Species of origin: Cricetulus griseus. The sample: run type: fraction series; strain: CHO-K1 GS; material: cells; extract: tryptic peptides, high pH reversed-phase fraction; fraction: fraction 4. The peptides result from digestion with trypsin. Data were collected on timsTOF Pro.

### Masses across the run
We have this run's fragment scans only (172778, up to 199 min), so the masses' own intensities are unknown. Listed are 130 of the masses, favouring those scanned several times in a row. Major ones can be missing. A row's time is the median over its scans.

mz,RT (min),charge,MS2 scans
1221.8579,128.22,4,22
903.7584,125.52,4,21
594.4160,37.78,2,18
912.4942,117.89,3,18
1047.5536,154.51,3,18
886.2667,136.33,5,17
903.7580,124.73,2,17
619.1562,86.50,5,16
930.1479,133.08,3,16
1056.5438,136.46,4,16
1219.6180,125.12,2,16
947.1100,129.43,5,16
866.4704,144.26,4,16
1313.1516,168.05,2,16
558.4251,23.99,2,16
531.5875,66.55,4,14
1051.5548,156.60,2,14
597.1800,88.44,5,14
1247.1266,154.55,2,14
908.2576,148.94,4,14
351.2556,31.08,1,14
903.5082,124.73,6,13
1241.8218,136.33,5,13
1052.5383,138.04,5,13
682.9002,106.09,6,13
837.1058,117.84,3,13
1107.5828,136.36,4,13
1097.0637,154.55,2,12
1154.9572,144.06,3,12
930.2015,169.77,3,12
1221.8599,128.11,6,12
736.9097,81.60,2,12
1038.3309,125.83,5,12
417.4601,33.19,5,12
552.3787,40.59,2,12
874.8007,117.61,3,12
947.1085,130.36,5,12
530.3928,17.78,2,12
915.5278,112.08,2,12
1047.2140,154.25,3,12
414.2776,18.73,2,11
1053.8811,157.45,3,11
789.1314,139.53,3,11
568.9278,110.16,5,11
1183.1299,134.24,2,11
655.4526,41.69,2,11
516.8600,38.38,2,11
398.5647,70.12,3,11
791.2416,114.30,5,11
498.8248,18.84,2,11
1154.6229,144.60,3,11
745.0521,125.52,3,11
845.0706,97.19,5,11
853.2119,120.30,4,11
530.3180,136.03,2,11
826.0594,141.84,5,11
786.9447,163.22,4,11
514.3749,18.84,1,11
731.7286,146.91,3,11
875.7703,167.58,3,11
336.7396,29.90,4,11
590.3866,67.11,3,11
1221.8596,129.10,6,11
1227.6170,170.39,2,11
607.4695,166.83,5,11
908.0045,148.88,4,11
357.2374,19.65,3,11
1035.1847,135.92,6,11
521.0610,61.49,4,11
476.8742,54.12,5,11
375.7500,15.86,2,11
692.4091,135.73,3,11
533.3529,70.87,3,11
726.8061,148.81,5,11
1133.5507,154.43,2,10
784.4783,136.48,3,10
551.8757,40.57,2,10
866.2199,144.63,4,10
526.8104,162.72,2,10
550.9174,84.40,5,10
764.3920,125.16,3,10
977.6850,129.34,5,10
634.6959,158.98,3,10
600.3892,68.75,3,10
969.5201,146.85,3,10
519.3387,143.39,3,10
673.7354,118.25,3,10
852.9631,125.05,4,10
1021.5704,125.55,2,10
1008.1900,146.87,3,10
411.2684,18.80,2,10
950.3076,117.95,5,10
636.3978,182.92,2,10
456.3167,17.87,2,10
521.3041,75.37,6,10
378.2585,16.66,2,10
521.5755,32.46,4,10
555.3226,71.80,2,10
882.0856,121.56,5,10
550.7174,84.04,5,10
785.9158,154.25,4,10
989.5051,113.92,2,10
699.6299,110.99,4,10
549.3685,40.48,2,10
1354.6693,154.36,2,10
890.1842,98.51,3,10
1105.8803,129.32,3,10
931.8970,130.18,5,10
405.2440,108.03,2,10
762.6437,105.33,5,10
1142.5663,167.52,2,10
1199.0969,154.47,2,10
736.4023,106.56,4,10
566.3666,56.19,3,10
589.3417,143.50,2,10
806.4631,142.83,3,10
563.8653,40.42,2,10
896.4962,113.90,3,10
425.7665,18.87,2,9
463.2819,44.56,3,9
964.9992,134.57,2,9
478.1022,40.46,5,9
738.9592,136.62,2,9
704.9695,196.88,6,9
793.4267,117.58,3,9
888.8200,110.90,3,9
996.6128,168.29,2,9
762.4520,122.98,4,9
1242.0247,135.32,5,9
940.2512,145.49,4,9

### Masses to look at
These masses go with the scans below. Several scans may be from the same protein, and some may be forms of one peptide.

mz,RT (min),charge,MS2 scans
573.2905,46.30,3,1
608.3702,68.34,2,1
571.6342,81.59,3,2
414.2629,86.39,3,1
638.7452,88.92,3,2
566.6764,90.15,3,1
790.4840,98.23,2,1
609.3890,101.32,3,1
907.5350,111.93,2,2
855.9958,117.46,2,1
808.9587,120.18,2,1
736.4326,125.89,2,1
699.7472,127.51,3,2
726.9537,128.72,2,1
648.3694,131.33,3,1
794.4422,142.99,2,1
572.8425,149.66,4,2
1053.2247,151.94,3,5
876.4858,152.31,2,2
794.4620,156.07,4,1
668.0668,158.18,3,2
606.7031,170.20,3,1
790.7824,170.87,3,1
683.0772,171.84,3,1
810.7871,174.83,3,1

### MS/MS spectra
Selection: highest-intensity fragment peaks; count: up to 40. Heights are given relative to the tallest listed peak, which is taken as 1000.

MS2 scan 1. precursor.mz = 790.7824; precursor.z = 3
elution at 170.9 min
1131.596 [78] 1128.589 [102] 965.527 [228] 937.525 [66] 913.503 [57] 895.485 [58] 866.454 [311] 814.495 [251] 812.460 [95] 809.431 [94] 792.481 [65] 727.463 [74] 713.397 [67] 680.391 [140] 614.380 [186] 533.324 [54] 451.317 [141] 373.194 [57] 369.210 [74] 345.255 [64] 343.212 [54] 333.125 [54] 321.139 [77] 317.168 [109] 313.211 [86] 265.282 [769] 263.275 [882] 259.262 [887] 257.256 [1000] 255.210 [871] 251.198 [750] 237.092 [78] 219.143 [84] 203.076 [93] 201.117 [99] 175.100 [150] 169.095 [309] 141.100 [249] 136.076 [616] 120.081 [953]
Putative IDs:
1) (tmtpro)-DIFEGVYFPAISLYK(tmtpro) (0.99)
From: Set1/Ash2 histone methyltransferase complex subunit ASH2 (Ash2l, A0A9J7K455)
Ion assignments: 120.081 imm. F | 136.076 imm. Y | 369.210 PAIS internal | 451.317 y1 | 533.324 b2 | 614.380 y2 | 680.391 b3 | 727.463 y3 | 809.431 b4 | 814.495 y4 | 866.454 b5 | 937.525 a6 | 965.527 b6 | 1128.589 b7

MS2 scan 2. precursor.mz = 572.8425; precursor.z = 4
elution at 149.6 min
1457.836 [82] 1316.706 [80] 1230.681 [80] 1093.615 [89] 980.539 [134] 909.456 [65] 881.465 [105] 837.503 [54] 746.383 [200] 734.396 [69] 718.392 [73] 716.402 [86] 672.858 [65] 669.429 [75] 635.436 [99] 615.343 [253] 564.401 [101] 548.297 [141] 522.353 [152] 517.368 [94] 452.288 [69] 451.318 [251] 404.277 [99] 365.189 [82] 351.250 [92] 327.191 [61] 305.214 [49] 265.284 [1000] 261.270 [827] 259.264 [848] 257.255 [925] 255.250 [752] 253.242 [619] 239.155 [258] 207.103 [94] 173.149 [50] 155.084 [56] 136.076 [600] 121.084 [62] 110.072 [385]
Putative IDs:
1) (tmtpro)-NEVSFVIHNLPVLAK(tmtpro) (0.99)
From: Selenide, water dikinase 1 (Sephs1, G3GVQ8)
Ion assignments: 110.072 imm. H | 305.214 tag ion | 451.318 y1 | 522.353 y2 | 548.297 b2 | 635.436 y3 | 672.858 b9 2+ | 734.396 b4 | 881.465 b5 | 980.539 b6 | 1093.615 b7 | 1230.681 b8

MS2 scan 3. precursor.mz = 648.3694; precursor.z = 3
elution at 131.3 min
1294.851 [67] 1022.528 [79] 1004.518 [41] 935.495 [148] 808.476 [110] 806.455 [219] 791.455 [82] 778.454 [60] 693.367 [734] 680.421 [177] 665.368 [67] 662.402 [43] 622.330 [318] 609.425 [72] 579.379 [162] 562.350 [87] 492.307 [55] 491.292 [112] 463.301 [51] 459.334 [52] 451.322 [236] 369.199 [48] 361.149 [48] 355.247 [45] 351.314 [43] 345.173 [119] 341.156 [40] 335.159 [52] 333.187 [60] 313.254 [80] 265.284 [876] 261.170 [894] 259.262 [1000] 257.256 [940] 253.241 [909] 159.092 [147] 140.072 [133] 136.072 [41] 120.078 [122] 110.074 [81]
Putative IDs:
1) (tmtpro)-WMALESLQTQK(tmtpro) (0.99)
From: Hepatocyte growth factor receptor (Met, A0A9J7F1W8)
Ion assignments: 159.092 imm. W | 451.322 y1 | 463.301 a1 | 491.292 b1 | 562.350 y2-NH3 | 579.379 y2 | 622.330 b2 | 665.368 a3 | 680.421 y3 | 693.367 b3 | 778.454 a4 | 791.455 y4-NH3 | 806.455 b4 | 808.476 y4 | 935.495 b5 | 1004.518 b6-H2O | 1022.528 b6

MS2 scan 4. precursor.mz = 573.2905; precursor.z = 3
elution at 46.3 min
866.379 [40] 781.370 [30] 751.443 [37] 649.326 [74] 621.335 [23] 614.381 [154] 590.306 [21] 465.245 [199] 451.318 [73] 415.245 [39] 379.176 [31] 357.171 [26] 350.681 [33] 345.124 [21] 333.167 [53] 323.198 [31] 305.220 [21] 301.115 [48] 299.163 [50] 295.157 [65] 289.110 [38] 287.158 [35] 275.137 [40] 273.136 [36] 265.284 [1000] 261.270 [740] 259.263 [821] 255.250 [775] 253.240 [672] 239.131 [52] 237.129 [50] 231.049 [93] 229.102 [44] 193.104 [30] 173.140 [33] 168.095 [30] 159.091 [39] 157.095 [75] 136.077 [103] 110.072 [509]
Putative IDs:
1) (tmtpro)-C(cam)PSC(cam)GTHYK(tmtpro) (0.99)
From: Cytochrome c oxidase subunit 5B, mitochondrial (LOC100768321, G3H1Q7)
Ion assignments: 110.072 imm. H | 136.077 imm. Y | 451.318 y1 | 465.245 b1 | 614.381 y2 | 621.335 a3 | 649.326 b3 | 751.443 y3 | 866.379 b5

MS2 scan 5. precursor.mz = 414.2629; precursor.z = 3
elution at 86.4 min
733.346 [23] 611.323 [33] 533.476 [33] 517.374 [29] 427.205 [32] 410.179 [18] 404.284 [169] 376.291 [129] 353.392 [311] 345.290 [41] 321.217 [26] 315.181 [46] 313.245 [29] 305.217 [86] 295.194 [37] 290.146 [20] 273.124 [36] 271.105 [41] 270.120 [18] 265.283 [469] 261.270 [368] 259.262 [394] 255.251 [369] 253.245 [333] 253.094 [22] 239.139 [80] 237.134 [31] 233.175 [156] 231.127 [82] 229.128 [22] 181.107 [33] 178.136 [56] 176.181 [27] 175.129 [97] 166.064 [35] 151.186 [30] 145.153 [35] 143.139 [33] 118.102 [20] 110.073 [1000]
Putative IDs:
1) (tmtpro)-VLLALHDR (0.45)
From: Set1/Ash2 histone methyltransferase complex subunit ASH2 (Ash2l, A0A9J7K455), if the peptide is right
Ion assignments: 110.073 imm. H | 273.124 y2-NH3 | 290.146 y2 | 305.217 tag ion | 376.291 a1 | 404.284 b1 | 410.179 y3-NH3 | 427.205 y3 | 517.374 b2 | 611.323 y5

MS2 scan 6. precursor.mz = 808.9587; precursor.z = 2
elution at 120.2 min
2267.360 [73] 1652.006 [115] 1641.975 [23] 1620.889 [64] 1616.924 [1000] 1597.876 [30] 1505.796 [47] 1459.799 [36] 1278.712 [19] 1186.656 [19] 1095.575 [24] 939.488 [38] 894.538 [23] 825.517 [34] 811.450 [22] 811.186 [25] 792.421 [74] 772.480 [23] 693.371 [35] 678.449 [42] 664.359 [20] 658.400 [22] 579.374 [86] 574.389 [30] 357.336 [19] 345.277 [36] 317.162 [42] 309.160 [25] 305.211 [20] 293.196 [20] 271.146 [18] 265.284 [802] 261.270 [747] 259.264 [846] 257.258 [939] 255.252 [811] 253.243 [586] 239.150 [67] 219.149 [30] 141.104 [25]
Putative IDs:
1) (tmtpro)-DSWVFVGAK(tmtpro) (0.90)
From: Glucose-6-phosphate 1-dehydrogenase (H671_xg20764, A0A061HUL7)
Ion assignments: 579.374 y3 | 678.449 y4 | 792.421 b4 | 825.517 y5 | 939.488 b5 | 1095.575 b7 | 1616.924 parent

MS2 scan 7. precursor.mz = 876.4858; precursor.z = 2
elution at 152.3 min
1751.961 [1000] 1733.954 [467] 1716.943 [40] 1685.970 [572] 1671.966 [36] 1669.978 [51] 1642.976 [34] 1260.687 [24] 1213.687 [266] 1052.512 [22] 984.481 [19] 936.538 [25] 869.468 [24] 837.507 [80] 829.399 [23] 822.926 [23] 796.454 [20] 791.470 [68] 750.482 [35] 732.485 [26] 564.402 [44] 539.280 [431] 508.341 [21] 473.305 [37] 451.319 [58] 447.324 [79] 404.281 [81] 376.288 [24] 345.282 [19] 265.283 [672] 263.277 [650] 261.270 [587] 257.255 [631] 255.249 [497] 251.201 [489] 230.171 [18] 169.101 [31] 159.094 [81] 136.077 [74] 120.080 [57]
Putative IDs: unassigned

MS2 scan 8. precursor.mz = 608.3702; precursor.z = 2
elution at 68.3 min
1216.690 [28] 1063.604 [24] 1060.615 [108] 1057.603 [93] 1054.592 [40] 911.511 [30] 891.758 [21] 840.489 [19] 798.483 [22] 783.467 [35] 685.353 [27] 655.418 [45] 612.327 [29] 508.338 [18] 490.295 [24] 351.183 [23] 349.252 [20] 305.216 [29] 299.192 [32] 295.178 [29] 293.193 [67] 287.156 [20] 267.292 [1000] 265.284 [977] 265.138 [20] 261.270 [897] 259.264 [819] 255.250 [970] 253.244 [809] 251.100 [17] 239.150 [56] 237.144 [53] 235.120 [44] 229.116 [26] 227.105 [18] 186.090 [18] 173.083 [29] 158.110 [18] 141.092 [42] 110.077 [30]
Putative IDs:
1) (tmtpro)-AGGAFGK(tmtpro) (0.70)
From: ATPase inhibitor, mitochondrial (Atp5if1, G3H1Z3), if the peptide is right
Ion assignments: 305.216 tag ion | 490.295 b3 | 508.338 y2 | 655.418 y3 | 783.467 y5 | 840.489 y6

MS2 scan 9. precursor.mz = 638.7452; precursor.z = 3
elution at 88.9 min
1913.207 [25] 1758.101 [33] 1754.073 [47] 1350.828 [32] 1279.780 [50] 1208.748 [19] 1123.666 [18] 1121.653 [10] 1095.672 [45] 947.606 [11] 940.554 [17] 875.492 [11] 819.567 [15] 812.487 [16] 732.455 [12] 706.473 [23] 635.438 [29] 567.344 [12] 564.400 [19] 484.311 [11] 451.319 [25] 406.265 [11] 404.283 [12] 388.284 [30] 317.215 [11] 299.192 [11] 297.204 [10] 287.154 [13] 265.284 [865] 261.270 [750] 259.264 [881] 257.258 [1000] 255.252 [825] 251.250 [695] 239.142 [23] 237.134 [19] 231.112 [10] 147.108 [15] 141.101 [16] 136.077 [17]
Putative IDs:
1) (tmtpro)-TK(tmtpro)EQLAALK(tmtpro) (0.90)
From: ATPase inhibitor, mitochondrial (Atp5if1, G3H1Z3)
Ion assignments: 406.265 b1 | 451.319 y1 | 484.311 b3 2+ | 564.400 y2 | 635.438 y3 | 706.473 y4 | 732.455 b8 2+ | 819.567 y5 | 947.606 y6 | 1095.672 b4 | 1208.748 b5 | 1279.780 b6 | 1350.828 b7

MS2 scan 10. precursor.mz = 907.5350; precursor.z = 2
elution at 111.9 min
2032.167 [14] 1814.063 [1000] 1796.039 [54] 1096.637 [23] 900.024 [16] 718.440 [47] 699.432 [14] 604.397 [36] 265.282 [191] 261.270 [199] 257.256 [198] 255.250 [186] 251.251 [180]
Putative IDs:
1) (tmtpro)-SLVNPSNVTFK(tmtpro) (0.90)
From: Transcription elongation factor A protein 1 (I79_013985, G3HSY5)
Ion assignments: 604.397 b3 | 699.432 y3 | 718.440 b4 | 1096.637 y7 | 1814.063 parent

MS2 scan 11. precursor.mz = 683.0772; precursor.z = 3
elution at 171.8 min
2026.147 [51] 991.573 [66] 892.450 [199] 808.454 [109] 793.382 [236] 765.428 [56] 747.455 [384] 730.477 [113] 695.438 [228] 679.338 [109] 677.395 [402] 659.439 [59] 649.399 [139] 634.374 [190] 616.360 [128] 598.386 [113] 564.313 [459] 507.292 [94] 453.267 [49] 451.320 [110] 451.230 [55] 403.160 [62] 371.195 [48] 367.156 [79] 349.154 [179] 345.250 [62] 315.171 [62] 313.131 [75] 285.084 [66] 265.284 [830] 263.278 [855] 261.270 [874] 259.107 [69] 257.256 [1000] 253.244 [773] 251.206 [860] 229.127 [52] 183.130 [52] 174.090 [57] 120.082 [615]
Putative IDs:
1) (tmtpro)-EVTLPFLFTPFK(tmtpro) (0.99)
From: GPI ethanolamine phosphate transferase 1 (Pign, A0A8C2M2G6)
Ion assignments: 120.082 imm. F | 451.320 y1 | 598.386 y2 | 616.360 b3-H2O | 634.374 b3 | 677.395 parent-NH3 3+ | 695.438 y3 | 747.455 b4 | 991.573 b6

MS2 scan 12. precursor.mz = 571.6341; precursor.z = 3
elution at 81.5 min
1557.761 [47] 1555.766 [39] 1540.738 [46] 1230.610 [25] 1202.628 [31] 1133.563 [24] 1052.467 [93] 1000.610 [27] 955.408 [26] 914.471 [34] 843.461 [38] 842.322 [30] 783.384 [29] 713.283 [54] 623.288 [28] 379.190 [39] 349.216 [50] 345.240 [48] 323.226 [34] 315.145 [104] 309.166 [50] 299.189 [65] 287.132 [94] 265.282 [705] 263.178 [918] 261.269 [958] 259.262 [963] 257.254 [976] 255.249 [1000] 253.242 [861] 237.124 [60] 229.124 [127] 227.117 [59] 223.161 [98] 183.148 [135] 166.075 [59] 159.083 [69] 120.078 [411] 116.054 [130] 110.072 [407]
Putative IDs:
1) (tmtpro)-LSRPLEC(cam)AC(cam)FR (0.90)
From: Ras-related GTP-binding protein (Rraga, A0A9J7J946)
Ion assignments: 120.078 imm. F | 713.283 y5 | 842.322 y6 | 955.408 y7 | 1000.610 b6 | 1052.467 y8

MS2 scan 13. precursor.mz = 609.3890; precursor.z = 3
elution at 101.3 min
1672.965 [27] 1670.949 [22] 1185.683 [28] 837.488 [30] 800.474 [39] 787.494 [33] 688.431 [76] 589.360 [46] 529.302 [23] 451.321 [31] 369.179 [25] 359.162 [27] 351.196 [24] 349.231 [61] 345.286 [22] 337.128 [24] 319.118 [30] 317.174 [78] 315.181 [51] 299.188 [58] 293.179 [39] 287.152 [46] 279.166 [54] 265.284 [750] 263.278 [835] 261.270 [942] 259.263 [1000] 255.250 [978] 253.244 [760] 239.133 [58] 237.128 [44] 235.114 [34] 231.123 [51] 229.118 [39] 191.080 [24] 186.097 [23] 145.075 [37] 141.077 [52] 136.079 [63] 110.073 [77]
Putative IDs:
1) (tmtpro)-NLGVVVAPHALK(tmtpro) (0.90)
From: Large ribosomal subunit protein bL9m (Mrpl9, A0A8C2MID4)
Ion assignments: 110.073 imm. H | 451.321 y1 | 589.360 b3 | 688.431 b4 | 787.494 b5

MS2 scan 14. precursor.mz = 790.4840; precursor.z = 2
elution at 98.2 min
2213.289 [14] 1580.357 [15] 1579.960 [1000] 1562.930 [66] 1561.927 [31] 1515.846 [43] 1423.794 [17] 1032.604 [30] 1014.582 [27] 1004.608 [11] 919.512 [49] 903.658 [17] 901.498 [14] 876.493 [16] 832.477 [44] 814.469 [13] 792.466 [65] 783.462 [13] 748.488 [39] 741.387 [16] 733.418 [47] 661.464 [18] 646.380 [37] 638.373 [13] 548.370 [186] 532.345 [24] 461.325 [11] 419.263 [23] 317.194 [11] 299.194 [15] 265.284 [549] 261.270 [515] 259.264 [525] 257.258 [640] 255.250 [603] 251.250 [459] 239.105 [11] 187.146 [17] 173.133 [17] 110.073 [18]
Putative IDs:
1) (tmtpro)-NLNSVSIPK(tmtpro) (0.90)
From: Hepatocyte growth factor receptor (Met, A0A9J7F1W8)
Ion assignments: 419.263 b1 | 532.345 b2 | 548.370 y2 | 646.380 b3 | 661.464 y3 | 733.418 b4 | 748.488 y4 | 814.469 b5-H2O | 832.477 b5 | 901.498 b6-H2O | 919.512 b6 | 1004.608 a7 | 1014.582 b7-H2O | 1032.604 b7 | 1579.960 parent

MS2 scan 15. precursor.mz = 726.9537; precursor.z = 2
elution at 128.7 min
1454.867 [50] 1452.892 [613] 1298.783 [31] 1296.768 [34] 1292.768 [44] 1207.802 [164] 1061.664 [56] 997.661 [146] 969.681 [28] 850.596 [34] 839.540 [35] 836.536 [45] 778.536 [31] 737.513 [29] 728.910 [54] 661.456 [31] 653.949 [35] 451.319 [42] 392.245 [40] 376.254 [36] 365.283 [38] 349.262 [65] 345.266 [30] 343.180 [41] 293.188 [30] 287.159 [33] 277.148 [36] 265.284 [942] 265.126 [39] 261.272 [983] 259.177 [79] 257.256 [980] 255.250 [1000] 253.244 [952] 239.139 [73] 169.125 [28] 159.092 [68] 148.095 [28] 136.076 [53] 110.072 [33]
Putative IDs:
1) (tmtpro)-SPWTLLK(tmtpro) (0.90)
From: Mixed lineage kinase domain-like (Mlkl, G3I373)
Ion assignments: 159.092 imm. W | 392.245 b1 | 451.319 y1 | 778.536 y4 | 1061.664 y6

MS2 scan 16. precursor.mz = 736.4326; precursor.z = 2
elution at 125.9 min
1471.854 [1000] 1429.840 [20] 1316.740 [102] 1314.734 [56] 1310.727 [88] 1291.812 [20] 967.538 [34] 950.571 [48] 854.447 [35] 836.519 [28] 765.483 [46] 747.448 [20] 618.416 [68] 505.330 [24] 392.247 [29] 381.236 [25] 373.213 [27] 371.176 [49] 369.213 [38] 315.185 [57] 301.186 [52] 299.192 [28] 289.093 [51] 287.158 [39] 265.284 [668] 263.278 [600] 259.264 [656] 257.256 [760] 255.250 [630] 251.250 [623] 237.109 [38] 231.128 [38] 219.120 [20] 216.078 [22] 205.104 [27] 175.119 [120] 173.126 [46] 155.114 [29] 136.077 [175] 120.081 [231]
Putative IDs:
1) (tmtpro)-SIIFANYIAR (0.90)
From: Ras-related GTP-binding protein (Rraga, A0A9J7J946)
Ion assignments: 120.081 imm. F | 136.077 imm. Y | 175.119 y1 | 392.247 b1 | 505.330 b2 | 618.416 b3 | 765.483 b4 | 836.519 b5 | 854.447 y7 | 950.571 b6 | 967.538 y8 | 1471.854 parent

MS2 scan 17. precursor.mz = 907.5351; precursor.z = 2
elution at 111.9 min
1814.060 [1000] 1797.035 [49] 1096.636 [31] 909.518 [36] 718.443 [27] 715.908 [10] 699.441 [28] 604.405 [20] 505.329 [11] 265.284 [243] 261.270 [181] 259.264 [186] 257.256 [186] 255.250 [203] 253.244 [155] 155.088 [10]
The same precursor as scan 10 and at about the same time. The peaks in common include scan 10's b3, b4, y3 and y7.
Putative IDs:
1) (tmtpro)-SLVNPSNVTFK(tmtpro) (0.90)
From: Transcription elongation factor A protein 1 (I79_013985, G3HSY5)
Ion assignments: 505.329 b2 | 604.405 b3 | 699.441 y3 | 718.443 b4 | 1096.636 y7

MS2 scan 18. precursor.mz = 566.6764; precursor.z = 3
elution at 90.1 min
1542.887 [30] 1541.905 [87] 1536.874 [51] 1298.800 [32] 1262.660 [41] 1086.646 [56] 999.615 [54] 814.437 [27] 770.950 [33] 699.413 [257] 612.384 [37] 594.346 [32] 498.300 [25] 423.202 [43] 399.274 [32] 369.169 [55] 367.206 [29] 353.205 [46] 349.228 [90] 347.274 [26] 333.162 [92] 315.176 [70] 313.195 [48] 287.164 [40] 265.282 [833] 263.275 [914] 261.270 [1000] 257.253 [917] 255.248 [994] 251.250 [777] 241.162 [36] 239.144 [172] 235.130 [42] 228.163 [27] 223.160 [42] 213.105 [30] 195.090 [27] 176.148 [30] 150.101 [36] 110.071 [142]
Putative IDs:
1) (tmtpro)-K(tmtpro)FDSPNILR (0.90)
From: Mixed lineage kinase domain-like (Mlkl, G3I373)
Ion assignments: 498.300 y4-NH3 | 612.384 y5 | 699.413 y6 | 814.437 y7 | 999.615 b3 | 1086.646 b4

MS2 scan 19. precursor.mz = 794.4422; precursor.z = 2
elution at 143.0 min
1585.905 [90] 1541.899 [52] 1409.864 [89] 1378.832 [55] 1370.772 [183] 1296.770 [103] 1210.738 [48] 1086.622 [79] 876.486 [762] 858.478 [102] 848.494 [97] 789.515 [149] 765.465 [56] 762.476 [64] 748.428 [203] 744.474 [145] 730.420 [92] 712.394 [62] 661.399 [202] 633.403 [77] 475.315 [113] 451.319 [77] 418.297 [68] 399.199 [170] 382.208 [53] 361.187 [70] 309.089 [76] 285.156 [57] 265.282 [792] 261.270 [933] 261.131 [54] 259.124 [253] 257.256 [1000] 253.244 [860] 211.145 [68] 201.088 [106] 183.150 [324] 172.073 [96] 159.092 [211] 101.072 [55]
Putative IDs:
1) (tmtpro)-LGWSQPLGNLQA (0.99)
From: Set1/Ash2 histone methyltransferase complex subunit ASH2 (Ash2l, A0A9J7K455)
Ion assignments: 101.072 imm. Q | 159.092 imm. W | 201.088 y2-NH3 | 285.156 LGN internal | 382.208 PLGN internal | 418.297 b1 | 475.315 b2 | 633.403 a3 | 661.399 b3 | 712.394 y7 | 730.420 b4-H2O | 748.428 b4 | 848.494 a5 | 858.478 b5-H2O | 876.486 b5 | 1086.622 b7 | 1370.772 b10

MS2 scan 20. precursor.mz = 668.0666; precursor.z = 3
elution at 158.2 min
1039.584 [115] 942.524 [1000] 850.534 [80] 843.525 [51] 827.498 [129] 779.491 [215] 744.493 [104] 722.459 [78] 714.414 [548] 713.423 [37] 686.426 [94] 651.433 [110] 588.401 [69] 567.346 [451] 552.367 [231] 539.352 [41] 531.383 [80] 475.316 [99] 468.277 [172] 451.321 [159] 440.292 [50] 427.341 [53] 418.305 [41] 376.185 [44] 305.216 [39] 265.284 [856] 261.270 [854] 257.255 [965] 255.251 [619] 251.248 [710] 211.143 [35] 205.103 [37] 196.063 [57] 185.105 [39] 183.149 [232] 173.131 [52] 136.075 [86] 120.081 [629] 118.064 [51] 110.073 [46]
Putative IDs:
1) (tmtpro)-YVFLDPLAGAVTK(tmtpro) (0.99)
From: Putative WAS protein family-like protein (H671_2g6907, A0A061IDF0)
Ion assignments: 120.081 imm. F | 136.075 imm. Y | 183.149 PL-CO internal | 211.143 PL internal | 305.216 tag ion | 376.185 FLD internal | 451.321 y1 | 468.277 b1 | 539.352 a2 | 552.367 y2 | 567.346 b2 | 651.433 y3 | 686.426 a3 | 714.414 b3 | 779.491 y5 | 827.498 b4 | 850.534 y6 | 942.524 b5 | 1039.584 b6

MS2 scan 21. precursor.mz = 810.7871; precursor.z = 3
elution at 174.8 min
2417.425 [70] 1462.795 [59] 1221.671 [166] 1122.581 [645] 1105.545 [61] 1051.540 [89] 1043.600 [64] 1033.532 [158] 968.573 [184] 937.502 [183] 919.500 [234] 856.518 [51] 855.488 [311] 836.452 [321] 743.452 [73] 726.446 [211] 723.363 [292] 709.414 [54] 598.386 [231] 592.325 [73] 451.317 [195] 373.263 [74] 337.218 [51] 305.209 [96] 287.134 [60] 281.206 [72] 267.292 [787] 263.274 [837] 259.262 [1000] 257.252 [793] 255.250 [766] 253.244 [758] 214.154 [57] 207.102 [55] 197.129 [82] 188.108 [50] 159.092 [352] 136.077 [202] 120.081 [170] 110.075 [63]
Putative IDs:
1) (tmtpro)-AESMLTNAVQILEQFK(tmtpro) (0.99)
From: GPI ethanolamine phosphate transferase 1 (Pign, A0A8C2M2G6)
Ion assignments: 120.081 imm. F | 287.134 TNA internal | 451.317 y1 | 592.325 b3 | 598.386 y2 | 709.414 y3-NH3 | 723.363 b4 | 726.446 y3 | 836.452 b5 | 855.488 y4 | 919.500 b6-H2O | 937.502 b6 | 968.573 y5 | 1033.532 b7-H2O | 1051.540 b7 | 1105.545 b8-NH3 | 1122.581 b8 | 1462.795 b11

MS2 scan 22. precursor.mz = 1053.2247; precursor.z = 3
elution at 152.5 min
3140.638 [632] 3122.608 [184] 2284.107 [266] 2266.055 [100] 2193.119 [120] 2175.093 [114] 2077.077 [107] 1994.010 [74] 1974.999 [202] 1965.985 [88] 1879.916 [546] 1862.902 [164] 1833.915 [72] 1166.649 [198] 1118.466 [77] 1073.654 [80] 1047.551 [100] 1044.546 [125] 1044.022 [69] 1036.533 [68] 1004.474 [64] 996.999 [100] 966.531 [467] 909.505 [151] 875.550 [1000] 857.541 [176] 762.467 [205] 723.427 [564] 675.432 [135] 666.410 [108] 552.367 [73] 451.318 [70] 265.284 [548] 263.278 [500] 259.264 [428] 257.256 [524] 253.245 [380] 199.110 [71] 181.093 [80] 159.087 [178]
Putative IDs: none found

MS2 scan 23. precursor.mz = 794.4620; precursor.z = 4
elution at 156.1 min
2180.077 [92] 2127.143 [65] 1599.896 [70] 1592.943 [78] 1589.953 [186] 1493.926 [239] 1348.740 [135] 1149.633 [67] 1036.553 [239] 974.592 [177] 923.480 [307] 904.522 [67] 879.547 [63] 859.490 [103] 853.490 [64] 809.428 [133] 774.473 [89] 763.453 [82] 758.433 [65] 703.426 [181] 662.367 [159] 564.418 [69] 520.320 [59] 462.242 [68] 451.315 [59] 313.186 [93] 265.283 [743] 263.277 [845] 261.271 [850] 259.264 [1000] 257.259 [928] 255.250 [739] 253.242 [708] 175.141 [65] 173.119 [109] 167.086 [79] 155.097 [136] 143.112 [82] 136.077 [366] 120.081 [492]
Putative IDs:
1) (tmtpro)-EEVFNILQAAYVSK(tmtpro)PGANLAK(tmtpro) (0.90)
From: Hepatocyte growth factor receptor (Met, A0A9J7F1W8)
Ion assignments: 120.081 imm. F | 136.077 imm. Y | 313.186 LQA internal | 451.315 y1 | 662.367 b3 | 809.428 b4 | 923.480 b5 | 974.592 y7 | 1036.553 b6 | 1149.633 b7 | 1348.740 b9 | 1493.926 y9

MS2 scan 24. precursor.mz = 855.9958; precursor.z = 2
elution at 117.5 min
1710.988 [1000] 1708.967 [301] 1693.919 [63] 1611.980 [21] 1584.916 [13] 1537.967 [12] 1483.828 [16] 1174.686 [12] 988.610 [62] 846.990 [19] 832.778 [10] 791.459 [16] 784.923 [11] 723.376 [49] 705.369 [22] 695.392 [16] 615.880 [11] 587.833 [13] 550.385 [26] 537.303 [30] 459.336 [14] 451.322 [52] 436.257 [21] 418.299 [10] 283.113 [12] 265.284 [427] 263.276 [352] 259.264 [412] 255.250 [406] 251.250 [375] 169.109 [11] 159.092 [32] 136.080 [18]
Putative IDs:
1) (tmtpro)-MTWPNNIVK(tmtpro) (0.90)
From: Set1/Ash2 histone methyltransferase complex subunit ASH2 (Ash2l, A0A9J7K455)
Ion assignments: 159.092 imm. W | 436.257 b1 | 451.322 y1 | 537.303 b2 | 550.385 y2 | 695.392 a3 | 705.369 b3-H2O | 723.376 b3 | 846.990 parent-H2O 2+ | 988.610 y6 | 1174.686 y7 | 1710.988 parent

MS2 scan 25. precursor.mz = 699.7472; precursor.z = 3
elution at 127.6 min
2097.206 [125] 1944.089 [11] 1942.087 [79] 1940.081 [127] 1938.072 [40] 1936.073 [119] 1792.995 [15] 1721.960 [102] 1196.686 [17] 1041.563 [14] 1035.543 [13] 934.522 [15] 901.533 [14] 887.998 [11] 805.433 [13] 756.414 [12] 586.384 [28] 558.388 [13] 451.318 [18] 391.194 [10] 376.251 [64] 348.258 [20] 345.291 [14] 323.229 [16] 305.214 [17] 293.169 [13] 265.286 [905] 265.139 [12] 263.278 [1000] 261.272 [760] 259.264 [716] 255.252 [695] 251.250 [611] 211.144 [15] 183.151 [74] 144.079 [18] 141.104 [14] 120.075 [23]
Putative IDs:
1) (tmtpro)-ALPTVDALARM(ox)RPPLR (0.30)
From: Family with sequence similarity 110, member C (Fam110c, A0A8C2LDC2), if the peptide is right
Ion assignments: 348.258 a1 | 376.251 b1 | 558.388 a3 | 586.384 b3 | 756.414 y13 2+ | 901.533 b6 | 1196.686 y10 | 1721.960 y15 | 1792.995 b14-NH3 | 2097.206 parent

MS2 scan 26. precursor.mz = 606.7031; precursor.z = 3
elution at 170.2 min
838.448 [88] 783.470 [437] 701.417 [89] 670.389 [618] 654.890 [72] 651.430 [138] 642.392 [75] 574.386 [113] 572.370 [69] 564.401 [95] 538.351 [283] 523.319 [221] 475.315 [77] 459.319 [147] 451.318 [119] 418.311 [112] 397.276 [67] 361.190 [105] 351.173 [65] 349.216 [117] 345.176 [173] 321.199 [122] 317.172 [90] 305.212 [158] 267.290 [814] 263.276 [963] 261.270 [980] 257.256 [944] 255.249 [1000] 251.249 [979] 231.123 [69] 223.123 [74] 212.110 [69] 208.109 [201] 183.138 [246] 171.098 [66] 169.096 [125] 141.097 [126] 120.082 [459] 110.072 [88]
Putative IDs:
1) (tmtpro)-AFFLLDGVLSK(tmtpro) (0.99)
From: Hepatocyte growth factor receptor (Met, A0A9J7F1W8)
Ion assignments: 120.082 imm. F | 305.212 tag ion | 451.318 y1 | 523.319 b2 | 538.351 y2 | 642.392 a3 | 651.430 y3 | 670.389 b3 | 783.470 b4

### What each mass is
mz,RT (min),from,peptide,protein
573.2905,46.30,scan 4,(tmtpro)-C(cam)PSC(cam)GTHYK(tmtpro),"Cytochrome c oxidase subunit 5B, mitochondrial (G3H1Q7)"
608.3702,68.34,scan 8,(tmtpro)-AGGAFGK(tmtpro) (uncertain),"Atp5if1, if the peptide is right"
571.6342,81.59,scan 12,(tmtpro)-LSRPLEC(cam)AC(cam)FR,Rraga
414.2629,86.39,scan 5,(tmtpro)-VLLALHDR (only a guess),"Ash2l, if the peptide is right"
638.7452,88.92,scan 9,(tmtpro)-TK(tmtpro)EQLAALK(tmtpro),Atp5if1
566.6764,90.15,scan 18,(tmtpro)-K(tmtpro)FDSPNILR,Mlkl
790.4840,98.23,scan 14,(tmtpro)-NLNSVSIPK(tmtpro),Met
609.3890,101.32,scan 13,(tmtpro)-NLGVVVAPHALK(tmtpro),Mrpl9
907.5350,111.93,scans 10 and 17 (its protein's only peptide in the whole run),(tmtpro)-SLVNPSNVTFK(tmtpro),Transcription elongation factor A protein 1 (G3HSY5) (rests on one peptide)
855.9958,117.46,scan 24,(tmtpro)-MTWPNNIVK(tmtpro),Ash2l
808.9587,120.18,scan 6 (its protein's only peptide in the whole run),(tmtpro)-DSWVFVGAK(tmtpro),Glucose-6-phosphate 1-dehydrogenase (A0A061HUL7) (rests on one peptide)
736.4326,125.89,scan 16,(tmtpro)-SIIFANYIAR,Rraga
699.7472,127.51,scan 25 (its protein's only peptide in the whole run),(tmtpro)-ALPTVDALARM(ox)RPPLR (only a guess),"Fam110c, if the peptide is right (rests on one peptide)"
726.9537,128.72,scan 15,(tmtpro)-SPWTLLK(tmtpro),Mlkl
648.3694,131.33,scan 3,(tmtpro)-WMALESLQTQK(tmtpro),Met
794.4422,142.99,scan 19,(tmtpro)-LGWSQPLGNLQA,Ash2l
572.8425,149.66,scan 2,(tmtpro)-NEVSFVIHNLPVLAK(tmtpro),Sephs1
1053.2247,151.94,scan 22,no label,-
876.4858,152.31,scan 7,no label,-
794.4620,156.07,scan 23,(tmtpro)-EEVFNILQAAYVSK(tmtpro)PGANLAK(tmtpro),Met
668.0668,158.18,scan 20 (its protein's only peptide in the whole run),(tmtpro)-YVFLDPLAGAVTK(tmtpro),Putative WAS protein family-like protein (A0A061IDF0) (rests on one peptide)
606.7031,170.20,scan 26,(tmtpro)-AFFLLDGVLSK(tmtpro),Met
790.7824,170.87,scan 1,(tmtpro)-DIFEGVYFPAISLYK(tmtpro),Ash2l
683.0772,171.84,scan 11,(tmtpro)-EVTLPFLFTPFK(tmtpro),Pign
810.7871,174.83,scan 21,(tmtpro)-AESMLTNAVQILEQFK(tmtpro),Pign

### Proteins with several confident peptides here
- Scans 1, 19 and 24: 3 peptides of Set1/Ash2 histone methyltransferase complex subunit ASH2 (Ash2l, A0A9J7K455). These scans cover residues 212-220, 433-444 and 551-565 of its 705 residues. Scan 5 may belong here too.
- Scans 3, 14, 23 and 26: 4 peptides of Hepatocyte growth factor receptor (Met, A0A9J7F1W8). These scans cover residues 312-332, 767-775, 820-830 and 1257-1267 of its 1389 residues.
- Scans 11 and 21: 2 peptides of GPI ethanolamine phosphate transferase 1 (Pign, A0A8C2M2G6). These scans cover residues 357-372 and 380-391 of its 931 residues.
- Scans 12 and 16: 2 peptides of Ras-related GTP-binding protein (Rraga, A0A9J7J946). These scans cover residues 25-34 and 151-161 of its 313 residues.
- Scans 15 and 18: 2 peptides of Mixed lineage kinase domain-like (Mlkl, G3I373). These scans cover residues 193-199 and 244-252 of its 484 residues.